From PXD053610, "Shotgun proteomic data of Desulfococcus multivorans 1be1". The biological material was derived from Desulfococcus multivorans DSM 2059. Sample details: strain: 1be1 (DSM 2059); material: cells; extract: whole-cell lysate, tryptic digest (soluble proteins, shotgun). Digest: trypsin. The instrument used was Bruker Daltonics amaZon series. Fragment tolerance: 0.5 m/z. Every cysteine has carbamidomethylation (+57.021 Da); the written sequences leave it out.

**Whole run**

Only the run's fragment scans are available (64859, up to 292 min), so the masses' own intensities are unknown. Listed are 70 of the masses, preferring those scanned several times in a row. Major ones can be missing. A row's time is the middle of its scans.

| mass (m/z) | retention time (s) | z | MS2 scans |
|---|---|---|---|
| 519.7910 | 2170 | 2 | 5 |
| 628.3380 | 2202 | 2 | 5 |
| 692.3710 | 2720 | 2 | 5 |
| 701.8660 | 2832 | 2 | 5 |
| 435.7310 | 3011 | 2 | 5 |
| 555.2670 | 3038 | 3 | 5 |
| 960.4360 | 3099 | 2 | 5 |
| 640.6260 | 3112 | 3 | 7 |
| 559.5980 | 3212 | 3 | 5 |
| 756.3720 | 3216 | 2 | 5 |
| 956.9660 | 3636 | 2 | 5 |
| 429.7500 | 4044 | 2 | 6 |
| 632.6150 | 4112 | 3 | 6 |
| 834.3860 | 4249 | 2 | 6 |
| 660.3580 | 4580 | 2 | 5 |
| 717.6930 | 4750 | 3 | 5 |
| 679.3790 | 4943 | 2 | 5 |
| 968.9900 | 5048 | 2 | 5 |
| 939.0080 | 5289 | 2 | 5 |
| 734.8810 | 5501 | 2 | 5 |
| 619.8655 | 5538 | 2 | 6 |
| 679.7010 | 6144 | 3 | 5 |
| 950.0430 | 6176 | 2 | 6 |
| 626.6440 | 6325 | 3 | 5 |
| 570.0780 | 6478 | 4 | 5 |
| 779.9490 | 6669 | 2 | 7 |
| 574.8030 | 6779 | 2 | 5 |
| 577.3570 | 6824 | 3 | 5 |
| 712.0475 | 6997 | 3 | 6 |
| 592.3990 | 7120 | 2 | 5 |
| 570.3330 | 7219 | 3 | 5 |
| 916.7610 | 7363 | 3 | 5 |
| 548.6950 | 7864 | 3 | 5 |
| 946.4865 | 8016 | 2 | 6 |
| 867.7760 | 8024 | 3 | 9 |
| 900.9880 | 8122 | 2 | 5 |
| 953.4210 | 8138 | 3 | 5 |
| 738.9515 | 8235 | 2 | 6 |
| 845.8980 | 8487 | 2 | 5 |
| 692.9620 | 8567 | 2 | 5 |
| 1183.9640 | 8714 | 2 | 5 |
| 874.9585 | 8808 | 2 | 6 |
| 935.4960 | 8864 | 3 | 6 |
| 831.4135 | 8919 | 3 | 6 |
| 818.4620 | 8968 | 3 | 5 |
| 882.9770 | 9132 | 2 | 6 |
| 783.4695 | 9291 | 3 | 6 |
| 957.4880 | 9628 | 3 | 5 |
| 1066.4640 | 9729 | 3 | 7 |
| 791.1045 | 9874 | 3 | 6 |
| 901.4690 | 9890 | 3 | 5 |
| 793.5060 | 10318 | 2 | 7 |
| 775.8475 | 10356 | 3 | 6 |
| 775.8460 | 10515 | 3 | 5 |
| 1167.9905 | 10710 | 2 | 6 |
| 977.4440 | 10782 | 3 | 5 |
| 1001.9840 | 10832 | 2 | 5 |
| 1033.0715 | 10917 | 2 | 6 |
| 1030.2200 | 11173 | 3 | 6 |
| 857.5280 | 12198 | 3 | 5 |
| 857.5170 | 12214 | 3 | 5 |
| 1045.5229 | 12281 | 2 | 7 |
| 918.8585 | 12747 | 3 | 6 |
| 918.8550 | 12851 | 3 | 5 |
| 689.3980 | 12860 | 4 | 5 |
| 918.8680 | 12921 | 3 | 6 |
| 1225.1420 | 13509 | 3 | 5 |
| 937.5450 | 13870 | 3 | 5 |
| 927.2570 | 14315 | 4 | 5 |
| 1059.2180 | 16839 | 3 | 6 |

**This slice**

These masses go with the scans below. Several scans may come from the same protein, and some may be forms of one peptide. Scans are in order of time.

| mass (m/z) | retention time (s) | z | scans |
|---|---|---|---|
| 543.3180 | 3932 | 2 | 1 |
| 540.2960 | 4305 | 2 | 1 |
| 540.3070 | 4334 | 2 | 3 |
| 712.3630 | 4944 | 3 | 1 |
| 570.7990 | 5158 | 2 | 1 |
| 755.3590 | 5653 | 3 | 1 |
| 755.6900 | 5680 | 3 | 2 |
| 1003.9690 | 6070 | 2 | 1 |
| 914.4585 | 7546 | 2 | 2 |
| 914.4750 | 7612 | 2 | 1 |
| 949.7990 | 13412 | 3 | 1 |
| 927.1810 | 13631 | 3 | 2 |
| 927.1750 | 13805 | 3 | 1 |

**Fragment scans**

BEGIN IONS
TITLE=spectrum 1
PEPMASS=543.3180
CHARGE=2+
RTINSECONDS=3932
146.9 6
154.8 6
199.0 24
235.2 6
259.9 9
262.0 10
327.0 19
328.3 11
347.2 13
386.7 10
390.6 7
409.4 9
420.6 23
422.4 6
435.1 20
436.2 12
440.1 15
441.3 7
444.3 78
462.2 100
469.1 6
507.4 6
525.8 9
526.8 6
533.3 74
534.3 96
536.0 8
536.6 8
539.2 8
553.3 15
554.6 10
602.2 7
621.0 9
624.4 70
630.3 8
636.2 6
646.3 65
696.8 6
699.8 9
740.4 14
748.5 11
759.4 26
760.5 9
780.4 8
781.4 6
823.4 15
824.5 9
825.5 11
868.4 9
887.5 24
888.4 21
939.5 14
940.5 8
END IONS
Explained peaks:
mz,ion
462.2,y4
534.3,precursor-H2O++
444.3,y8++
533.3,y5
624.4,b6
646.3,y6
759.4,y7
887.5,y8
199.0,b2
440.1,b4
553.3,b5
939.5,b9
347.2,y3
760.5,y7 M+1
868.4,b8
940.5,b9 M+1
422.4,b4-H2O
Best candidate: VVQLLADEAK [99%]
From: Electron transfer flavoprotein alpha/beta-subunit (dsmv_2378, S7TTR5)

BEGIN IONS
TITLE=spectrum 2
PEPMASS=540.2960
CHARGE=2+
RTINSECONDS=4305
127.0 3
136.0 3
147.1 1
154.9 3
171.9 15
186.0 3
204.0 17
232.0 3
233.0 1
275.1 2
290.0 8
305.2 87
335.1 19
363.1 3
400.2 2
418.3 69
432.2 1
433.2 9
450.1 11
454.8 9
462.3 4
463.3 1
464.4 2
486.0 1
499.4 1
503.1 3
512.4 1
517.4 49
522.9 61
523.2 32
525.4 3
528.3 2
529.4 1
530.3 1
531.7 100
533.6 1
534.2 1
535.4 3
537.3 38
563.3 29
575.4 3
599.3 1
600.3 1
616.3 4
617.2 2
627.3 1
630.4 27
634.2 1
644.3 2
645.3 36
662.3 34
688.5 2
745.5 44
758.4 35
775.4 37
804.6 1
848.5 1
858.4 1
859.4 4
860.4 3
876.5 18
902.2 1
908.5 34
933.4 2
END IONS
Explained peaks:
mz,ion
531.7,precursor-H2O++
305.2,y3
418.3,y4
517.4,y5
745.5,y7
775.4,b7
645.3,b6-NH3
758.4,b7-NH3
662.3,b6
908.5,y8
563.3,b5
630.4,y6
335.1,b3
876.5,b8
204.0,y2
171.9,b2
450.1,b4
454.8,y8++
433.2,b4-NH3
859.4,b8-NH3
136.0,imm Y
860.4,b8-NH3 M+1
154.9,b2-NH3
400.2,y4-H2O
933.4,b9
147.1,y1
Best candidate: GNYDLVITGK [99%]
From: Electron transfer flavoprotein alpha/beta-subunit (dsmv_2378, S7TTR5)

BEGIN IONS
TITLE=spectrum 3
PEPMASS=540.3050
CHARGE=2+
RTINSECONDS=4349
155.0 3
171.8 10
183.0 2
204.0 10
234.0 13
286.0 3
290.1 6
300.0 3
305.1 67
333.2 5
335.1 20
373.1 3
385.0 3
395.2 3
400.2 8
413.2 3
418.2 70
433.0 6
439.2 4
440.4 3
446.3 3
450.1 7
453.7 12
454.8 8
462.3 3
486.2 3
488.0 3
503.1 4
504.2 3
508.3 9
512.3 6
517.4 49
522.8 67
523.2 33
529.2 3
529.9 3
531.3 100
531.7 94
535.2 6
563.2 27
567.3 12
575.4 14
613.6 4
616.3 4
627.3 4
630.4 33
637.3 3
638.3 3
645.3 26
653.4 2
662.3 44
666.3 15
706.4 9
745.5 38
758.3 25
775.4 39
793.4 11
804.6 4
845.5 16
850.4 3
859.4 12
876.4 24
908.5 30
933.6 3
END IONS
The same precursor as scan 2. Recurring here: that scan's b9, y2, y3, y4, y5, y6, y7 and y8.
Explained peaks:
mz,ion
531.3,precursor-H2O++
418.2,y4
305.1,y3
517.4,y5
662.3,b6
775.4,b7
745.5,y7
630.4,y6
908.5,y8
563.2,b5
645.3,b6-NH3
758.3,b7-NH3
876.4,b8
335.1,b3
859.4,b8-NH3
204.0,y2
400.2,y4-H2O
450.1,b4
433.0,b4-NH3
933.6,b9
155.0,b2-NH3
Best candidate: GNYDLVITGK [99%]
From: Electron transfer flavoprotein alpha/beta-subunit (dsmv_2378, S7TTR5)

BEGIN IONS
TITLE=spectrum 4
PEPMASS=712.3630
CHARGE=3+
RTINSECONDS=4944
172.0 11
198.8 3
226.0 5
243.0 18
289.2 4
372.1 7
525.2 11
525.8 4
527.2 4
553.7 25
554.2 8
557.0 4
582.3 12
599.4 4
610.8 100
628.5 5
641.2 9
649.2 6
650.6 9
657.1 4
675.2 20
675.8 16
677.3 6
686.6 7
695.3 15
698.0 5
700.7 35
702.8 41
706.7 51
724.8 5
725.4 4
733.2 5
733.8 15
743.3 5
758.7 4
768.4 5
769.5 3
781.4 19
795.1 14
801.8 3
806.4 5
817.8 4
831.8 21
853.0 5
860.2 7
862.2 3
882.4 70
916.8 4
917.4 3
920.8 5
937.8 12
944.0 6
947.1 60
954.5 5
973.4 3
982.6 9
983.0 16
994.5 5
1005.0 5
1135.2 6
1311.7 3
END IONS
Explained peaks:
mz,ion
882.4,y17++
947.1,y18++
706.7,precursor-H2O+++
553.7,y10++
831.8,y16++
675.2,y13++
781.4,y15++
243.0,b3
795.1,b17++
582.3,y11++
525.2,y9++
172.0,b2
982.6,y19++
372.1,b4
724.8,y14++
954.5,b10-H2O
226.0,b3-NH3
768.4,b8-H2O
Best candidate: NGAETTLVSVGGGDNTDMIRK [99%]
From: Electron transfer flavoprotein alpha/beta-subunit (dsmv_2378, S7TTR5)

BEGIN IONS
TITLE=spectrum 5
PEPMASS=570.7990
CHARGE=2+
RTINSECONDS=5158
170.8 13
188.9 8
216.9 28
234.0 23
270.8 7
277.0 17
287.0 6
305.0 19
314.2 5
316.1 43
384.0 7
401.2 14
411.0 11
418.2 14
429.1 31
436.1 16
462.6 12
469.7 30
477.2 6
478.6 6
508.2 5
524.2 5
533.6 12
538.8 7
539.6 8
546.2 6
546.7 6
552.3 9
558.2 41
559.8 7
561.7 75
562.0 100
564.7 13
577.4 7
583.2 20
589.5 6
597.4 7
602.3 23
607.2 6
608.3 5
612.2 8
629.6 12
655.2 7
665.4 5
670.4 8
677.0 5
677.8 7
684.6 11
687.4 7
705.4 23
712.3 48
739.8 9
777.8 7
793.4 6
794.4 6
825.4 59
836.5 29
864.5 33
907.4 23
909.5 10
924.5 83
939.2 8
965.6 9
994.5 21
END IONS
Explained peaks:
mz,ion
562.0,precursor-H2O++
924.5,y8
825.4,y7
712.3,y6
316.1,b3
558.2,b5
429.1,b4
836.5,b7
216.9,b2
907.4,b8
705.4,b6
234.0,y2
994.5,b9
583.2,y5
305.0,y3
436.1,y4
401.2,a4
462.6,y8++
411.0,b4-H2O
188.9,a2
687.4,b6-H2O
287.0,y3-H2O
Best candidate: SEVIEFMASK [99%]
From: Electron transfer flavoprotein alpha/beta-subunit (dsmv_2378, S7TTR5)

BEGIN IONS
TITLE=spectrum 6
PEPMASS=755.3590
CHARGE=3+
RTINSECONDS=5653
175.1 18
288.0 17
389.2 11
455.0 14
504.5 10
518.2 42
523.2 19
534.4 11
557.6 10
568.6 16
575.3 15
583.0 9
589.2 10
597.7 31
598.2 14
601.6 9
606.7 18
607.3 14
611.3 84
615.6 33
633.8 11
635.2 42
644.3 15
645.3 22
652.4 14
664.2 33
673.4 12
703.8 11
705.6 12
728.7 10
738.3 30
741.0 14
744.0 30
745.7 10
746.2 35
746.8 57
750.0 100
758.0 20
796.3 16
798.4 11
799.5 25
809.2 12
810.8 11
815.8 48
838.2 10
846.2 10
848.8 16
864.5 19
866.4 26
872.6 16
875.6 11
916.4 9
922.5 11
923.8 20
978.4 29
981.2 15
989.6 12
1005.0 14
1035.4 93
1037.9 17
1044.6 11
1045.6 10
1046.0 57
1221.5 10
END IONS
Explained peaks:
mz,ion
1035.4,y10
611.3,y12++
1046.0,b21++
815.8,b17++
518.2,y10++
635.2,y5
615.6,b12++
978.4,y9
866.4,b18++
864.5,y7
175.1,y1
644.3,b13++
534.4,y4
1221.5,y12
916.4,a9
Best candidate: EKNGAETTLVSVGGGDNTDMIR [90%]
From: Electron transfer flavoprotein alpha/beta-subunit (dsmv_2378, S7TTR5)

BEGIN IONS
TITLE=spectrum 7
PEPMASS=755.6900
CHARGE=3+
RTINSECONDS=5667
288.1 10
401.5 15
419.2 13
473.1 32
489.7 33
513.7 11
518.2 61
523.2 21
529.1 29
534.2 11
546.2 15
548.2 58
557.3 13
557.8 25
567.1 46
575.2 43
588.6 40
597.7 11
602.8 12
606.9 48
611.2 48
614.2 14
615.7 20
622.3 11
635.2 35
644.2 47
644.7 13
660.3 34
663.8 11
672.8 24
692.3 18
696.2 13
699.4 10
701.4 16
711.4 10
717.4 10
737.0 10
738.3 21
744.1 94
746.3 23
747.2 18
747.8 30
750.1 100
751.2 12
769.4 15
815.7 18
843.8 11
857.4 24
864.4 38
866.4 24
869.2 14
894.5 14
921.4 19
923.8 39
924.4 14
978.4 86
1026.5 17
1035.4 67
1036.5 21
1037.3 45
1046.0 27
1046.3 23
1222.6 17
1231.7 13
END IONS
Against scan 6, the neutral mass is about 0.99 Da heavier. Shared peaks include that scan's b21++, y4, y5, y7, y9, y10, y10++ and y12++.
Explained peaks:
mz,ion
978.4,y9
1035.4,y10
518.2,y10++
611.2,y12++
606.9,b12-H2O++
644.2,b13++
923.8,b19++
864.4,y7
635.2,y5
489.7,y9++
1046.0,b21++
857.4,b18-H2O++
672.8,b14++
866.4,b18++
1036.5,y10 M+1
615.7,b12++
921.4,y8
692.3,b15-H2O++
1026.5,b10-H2O
701.4,b15++
557.3,b11-H2O++
419.2,y3
534.2,y4
663.8,b14-H2O++
717.4,y14++
288.1,y2
Best candidate: EKN[Deamidated]GAETTLVSVGGGDNTDMIR [85%] / none of these [15%]
From: Electron transfer flavoprotein alpha/beta-subunit (dsmv_2378, S7TTR5)

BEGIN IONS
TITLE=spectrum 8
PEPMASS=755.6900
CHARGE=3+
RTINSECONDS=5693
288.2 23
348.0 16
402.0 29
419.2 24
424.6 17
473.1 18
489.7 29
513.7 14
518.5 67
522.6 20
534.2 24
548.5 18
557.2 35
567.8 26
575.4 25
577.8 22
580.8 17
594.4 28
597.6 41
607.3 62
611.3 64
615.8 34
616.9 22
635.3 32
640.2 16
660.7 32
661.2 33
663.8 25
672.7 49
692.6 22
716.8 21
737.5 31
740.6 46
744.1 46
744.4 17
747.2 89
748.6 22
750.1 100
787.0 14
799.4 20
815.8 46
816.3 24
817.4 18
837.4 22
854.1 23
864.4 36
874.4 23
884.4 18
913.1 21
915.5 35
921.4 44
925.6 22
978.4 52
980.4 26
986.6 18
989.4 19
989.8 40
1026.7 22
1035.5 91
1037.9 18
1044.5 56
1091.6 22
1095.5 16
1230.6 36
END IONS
The same precursor as scan 7 and at about the same time. The peaks in common include scan 7's y5, y7, y8, y9, y9++, y10, y10++ and y12++.
Explained peaks:
mz,ion
1035.5,y10
518.5,y10++
611.3,y12++
1044.5,b10
978.4,y9
672.7,b14++
815.8,b17++
921.4,y8
989.8,b20++
1230.6,b12
864.4,y7
615.8,b12++
661.2,y13++
635.3,y5
489.7,y9++
980.4,b20-H2O++
567.8,y11++
663.8,b14-H2O++
534.2,y4
419.2,y3
288.2,y2
692.6,b15-H2O++
Best candidate: EKN[Deamidated]GAETTLVSVGGGDNTDMIR [85%] / none of these [15%]
From: Electron transfer flavoprotein alpha/beta-subunit (dsmv_2378, S7TTR5)

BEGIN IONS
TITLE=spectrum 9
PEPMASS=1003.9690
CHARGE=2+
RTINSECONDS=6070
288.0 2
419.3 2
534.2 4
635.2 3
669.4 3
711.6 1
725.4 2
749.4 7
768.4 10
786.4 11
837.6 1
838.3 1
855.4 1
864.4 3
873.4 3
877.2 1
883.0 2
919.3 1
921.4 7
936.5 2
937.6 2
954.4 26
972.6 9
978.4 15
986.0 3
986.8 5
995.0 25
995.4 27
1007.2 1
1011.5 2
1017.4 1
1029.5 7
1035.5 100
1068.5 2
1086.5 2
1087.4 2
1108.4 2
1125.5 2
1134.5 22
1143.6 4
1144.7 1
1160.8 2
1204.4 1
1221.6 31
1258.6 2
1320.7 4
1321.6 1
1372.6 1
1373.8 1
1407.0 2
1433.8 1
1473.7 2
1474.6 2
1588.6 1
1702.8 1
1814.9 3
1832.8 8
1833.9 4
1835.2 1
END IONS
Relative to scan 6, this peptide measures about 257.13 Da lighter. Shared peaks include that scan's y4, y5, y7, y9, y10 and y12.
Explained peaks:
mz,ion
1035.5,y10
1221.6,y12
954.4,b10-H2O
995.0,precursor-H2O++
1134.5,y11
978.4,y9
786.4,b8
768.4,b8-H2O
972.6,b10
1832.8,b19
749.4,y6
921.4,y8
1029.5,b11
1143.6,b13
1320.7,y13
1833.9,b19 M+1
534.2,y4
635.2,y5
864.4,y7
669.4,b7-H2O
1814.9,b19-H2O
873.4,b9
419.3,y3
1086.5,b12
883.0,y17++
1011.5,b11-H2O
1087.4,b12 M+1
1258.6,b14
1125.5,b13-H2O
1473.7,b16
1474.6,b16 M+1
1068.5,b12-H2O
1144.7,b13 M+1
1321.6,y13 M+1
1017.4,y10-H2O
1372.6,b15
855.4,b9-H2O
1373.8,b15 M+1
Best candidate: NGAETTLVSVGGGDNTDMIR [98%]
From: Electron transfer flavoprotein alpha/beta-subunit (dsmv_2378, S7TTR5)

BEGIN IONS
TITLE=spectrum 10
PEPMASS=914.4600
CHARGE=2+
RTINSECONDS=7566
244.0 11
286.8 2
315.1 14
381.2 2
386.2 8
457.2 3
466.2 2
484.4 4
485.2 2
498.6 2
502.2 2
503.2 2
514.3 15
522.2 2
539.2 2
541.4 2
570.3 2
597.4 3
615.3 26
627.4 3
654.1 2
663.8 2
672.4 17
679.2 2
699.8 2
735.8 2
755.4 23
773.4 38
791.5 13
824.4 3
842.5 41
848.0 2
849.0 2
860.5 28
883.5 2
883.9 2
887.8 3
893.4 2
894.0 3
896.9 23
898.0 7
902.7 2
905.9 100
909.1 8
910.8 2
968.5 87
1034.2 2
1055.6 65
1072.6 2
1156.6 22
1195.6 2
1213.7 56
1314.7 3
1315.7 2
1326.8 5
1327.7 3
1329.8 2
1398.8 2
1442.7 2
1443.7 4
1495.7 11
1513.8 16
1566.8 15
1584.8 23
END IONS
Explained peaks:
mz,ion
905.9,precursor-H2O++
968.5,y10
1055.6,y11
1213.7,y13
842.5,b9-H2O
773.4,b8
860.5,b9
615.3,b6
755.4,b8-H2O
1584.8,b17
1156.6,y12
672.4,b7
1513.8,b16
514.3,y6
1566.8,b17-H2O
315.1,y3
791.5,y17++
244.0,y2
1495.7,b16-H2O
386.2,y4
1326.8,y14
457.2,y5
1314.7,b13
627.4,y7
597.4,b6-H2O
1327.7,y14 M+1
663.8,y14++
502.2,b5
1072.6,b11
1195.6,y13-H2O
1315.7,b13 M+1
1442.7,b15
Best candidate: MDLAALGTSPDEIGAAAPK [99%]
From: Electron transfer flavoprotein alpha/beta-subunit (dsmv_2378, S7TTR5)

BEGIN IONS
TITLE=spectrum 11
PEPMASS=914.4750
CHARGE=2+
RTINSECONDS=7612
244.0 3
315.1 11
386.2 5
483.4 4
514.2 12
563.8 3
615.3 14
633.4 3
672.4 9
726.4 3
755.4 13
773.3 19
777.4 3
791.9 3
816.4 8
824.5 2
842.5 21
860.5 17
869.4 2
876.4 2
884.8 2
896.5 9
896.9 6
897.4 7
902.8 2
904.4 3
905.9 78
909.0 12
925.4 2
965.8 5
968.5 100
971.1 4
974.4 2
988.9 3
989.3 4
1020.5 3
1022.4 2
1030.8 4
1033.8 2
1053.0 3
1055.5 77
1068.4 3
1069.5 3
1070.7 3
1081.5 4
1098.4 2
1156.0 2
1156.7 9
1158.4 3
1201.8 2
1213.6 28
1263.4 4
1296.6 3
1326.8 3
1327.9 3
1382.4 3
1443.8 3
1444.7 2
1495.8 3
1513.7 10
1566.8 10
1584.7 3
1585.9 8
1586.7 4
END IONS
The same precursor as scan 10. The peaks in common include scan 10's y2, y3, y4, y6, y10, y11, y12 and y13.
Explained peaks:
mz,ion
968.5,y10
905.9,precursor-H2O++
1055.5,y11
1213.6,y13
842.5,b9-H2O
773.3,b8
860.5,b9
615.3,b6
755.4,b8-H2O
514.2,y6
315.1,y3
1566.8,b17-H2O
1513.7,b16
1156.7,y12
672.4,b7
386.2,y4
244.0,y2
1584.7,b17
1296.6,b13-H2O
1495.8,b16-H2O
Best candidate: MDLAALGTSPDEIGAAAPK [99%]
From: Electron transfer flavoprotein alpha/beta-subunit (dsmv_2378, S7TTR5)

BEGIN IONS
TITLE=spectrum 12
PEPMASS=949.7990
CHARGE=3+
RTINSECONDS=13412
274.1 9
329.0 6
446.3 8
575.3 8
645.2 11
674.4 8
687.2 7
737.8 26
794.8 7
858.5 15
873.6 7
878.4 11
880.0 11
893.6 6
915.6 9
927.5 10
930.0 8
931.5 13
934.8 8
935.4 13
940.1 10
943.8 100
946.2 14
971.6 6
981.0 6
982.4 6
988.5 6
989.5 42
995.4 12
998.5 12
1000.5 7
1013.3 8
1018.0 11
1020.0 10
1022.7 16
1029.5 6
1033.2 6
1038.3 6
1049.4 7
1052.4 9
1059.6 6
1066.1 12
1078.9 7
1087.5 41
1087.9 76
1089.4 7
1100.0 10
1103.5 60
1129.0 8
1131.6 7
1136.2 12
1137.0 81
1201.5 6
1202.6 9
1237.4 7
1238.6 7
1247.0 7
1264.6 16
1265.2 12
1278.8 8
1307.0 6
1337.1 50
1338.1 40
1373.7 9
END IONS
Explained peaks:
mz,ion
943.8,precursor-H2O+++
1137.0,b21++
1087.9,b20++
1103.5,y10
1337.1,b25++
989.5,y17++
737.8,y13++
995.4,b18++
998.5,b10
645.2,y11++
1052.4,b19++
1373.7,b13
274.1,y2
446.3,y4
575.3,y5
674.4,y6
1278.8,b24-H2O++
988.5,y9
1201.5,b22++
971.6,y9-NH3
Best candidate: DGAIVEDGLQYVINAWDENAVETAVR [99%]
From: Electron transfer flavoprotein alpha/beta-subunit (dsmv_2378, S7TTR5)

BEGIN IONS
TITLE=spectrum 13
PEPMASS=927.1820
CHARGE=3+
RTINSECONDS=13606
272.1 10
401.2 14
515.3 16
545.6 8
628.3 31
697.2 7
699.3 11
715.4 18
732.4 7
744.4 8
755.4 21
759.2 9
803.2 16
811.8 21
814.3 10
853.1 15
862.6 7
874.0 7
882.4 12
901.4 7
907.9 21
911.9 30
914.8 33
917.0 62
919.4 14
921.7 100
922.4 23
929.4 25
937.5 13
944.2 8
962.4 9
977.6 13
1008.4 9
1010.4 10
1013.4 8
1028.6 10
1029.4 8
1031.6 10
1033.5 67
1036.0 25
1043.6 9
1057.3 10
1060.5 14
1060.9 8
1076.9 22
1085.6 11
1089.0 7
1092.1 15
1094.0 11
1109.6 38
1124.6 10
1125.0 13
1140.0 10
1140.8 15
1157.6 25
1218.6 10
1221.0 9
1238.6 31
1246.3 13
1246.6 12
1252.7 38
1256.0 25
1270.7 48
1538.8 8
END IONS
Explained peaks:
mz,ion
1033.5,y19++ or b21++
917.0,b19-H2O++
1270.7,b13
1252.7,b13-H2O
628.3,y5
1157.6,b12
929.4,y8
1076.9,b22++
811.8,y15++
755.4,y14++
715.4,y6
515.3,y4
919.4,y17++
401.2,y3
1028.6,y9
814.3,b9 or y7
272.1,y2
1029.4,y9 M+1
862.6,y16++
Best candidate: AGDAGTEIVELTLPAVITVDVSINEPR [90%]
From: Electron transfer flavoprotein alpha/beta-subunit (dsmv_2378, S7TTR5)

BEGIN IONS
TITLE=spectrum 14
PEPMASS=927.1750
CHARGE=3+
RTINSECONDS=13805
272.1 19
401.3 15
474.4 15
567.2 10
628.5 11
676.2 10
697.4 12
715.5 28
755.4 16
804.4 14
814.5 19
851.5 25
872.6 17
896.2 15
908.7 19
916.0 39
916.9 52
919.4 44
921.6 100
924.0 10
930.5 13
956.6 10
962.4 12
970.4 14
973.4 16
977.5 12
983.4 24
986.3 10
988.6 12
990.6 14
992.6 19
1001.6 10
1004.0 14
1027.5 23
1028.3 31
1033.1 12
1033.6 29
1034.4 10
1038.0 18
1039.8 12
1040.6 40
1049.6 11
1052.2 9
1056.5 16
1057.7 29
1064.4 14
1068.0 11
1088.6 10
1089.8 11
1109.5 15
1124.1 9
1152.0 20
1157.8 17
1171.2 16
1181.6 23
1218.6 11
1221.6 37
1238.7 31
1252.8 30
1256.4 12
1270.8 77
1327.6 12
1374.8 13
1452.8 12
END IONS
Same precursor as scan 13, but 3 min later. The peaks in common include scan 13's b12, b13, y2, y3, y5, y9, y14++ and y17++.
Explained peaks:
mz,ion
921.6,precursor-H2O+++
1270.8,b13
916.9,b19-H2O++
919.4,y17++
1028.3,y9
715.5,y6 or b8
983.4,y18++ or b20++
814.5,y7 or b9
272.1,y2
1157.8,b12
755.4,y14++
1056.5,b11
401.3,y3
1033.1,y19++ or b21++
697.4,y6-H2O or b8-H2O
628.5,y5
1089.8,y20++
1124.1,b23-H2O++
Best candidate: AGDAGTEIVELTLPAVITVDVSINEPR [90%]
From: Electron transfer flavoprotein alpha/beta-subunit (dsmv_2378, S7TTR5)

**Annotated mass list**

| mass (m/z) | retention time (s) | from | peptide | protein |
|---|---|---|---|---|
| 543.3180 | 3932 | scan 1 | VVQLLADEAK | Electron transfer flavoprotein alpha/beta-subunit (S7TTR5) |
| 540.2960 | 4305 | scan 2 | GNYDLVITGK | Electron transfer flavoprotein alpha/beta-subunit (S7TTR5) |
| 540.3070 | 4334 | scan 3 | GNYDLVITGK | Electron transfer flavoprotein alpha/beta-subunit (S7TTR5) |
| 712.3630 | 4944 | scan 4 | NGAETTLVSVGGGDNTDMIRK | Electron transfer flavoprotein alpha/beta-subunit (S7TTR5) |
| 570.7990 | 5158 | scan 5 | SEVIEFMASK | Electron transfer flavoprotein alpha/beta-subunit (S7TTR5) |
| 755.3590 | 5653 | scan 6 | EKNGAETTLVSVGGGDNTDMIR | Electron transfer flavoprotein alpha/beta-subunit (S7TTR5) |
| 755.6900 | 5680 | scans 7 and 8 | EKN[Deamidated]GAETTLVSVGGGDNTDMIR | Electron transfer flavoprotein alpha/beta-subunit (S7TTR5) |
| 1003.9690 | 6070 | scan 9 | NGAETTLVSVGGGDNTDMIR | Electron transfer flavoprotein alpha/beta-subunit (S7TTR5) |
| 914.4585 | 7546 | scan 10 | MDLAALGTSPDEIGAAAPK | Electron transfer flavoprotein alpha/beta-subunit (S7TTR5) |
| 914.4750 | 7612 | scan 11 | MDLAALGTSPDEIGAAAPK | Electron transfer flavoprotein alpha/beta-subunit (S7TTR5) |
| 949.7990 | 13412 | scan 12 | DGAIVEDGLQYVINAWDENAVETAVR | Electron transfer flavoprotein alpha/beta-subunit (S7TTR5) |
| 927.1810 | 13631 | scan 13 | AGDAGTEIVELTLPAVITVDVSINEPR | Electron transfer flavoprotein alpha/beta-subunit (S7TTR5) |
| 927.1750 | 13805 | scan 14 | AGDAGTEIVELTLPAVITVDVSINEPR | Electron transfer flavoprotein alpha/beta-subunit (S7TTR5) |

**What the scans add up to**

- Scans 1, 2, 3, 4, 5, 6, 7, 8, 9, 10, 11, 12, 13 and 14: 9 peptides of Electron transfer flavoprotein alpha/beta-subunit (dsmv_2378, S7TTR5). These scans cover residues 21-46, 49-71, 107-116, 158-184, 202-230 and 249-258 of its 260 residues.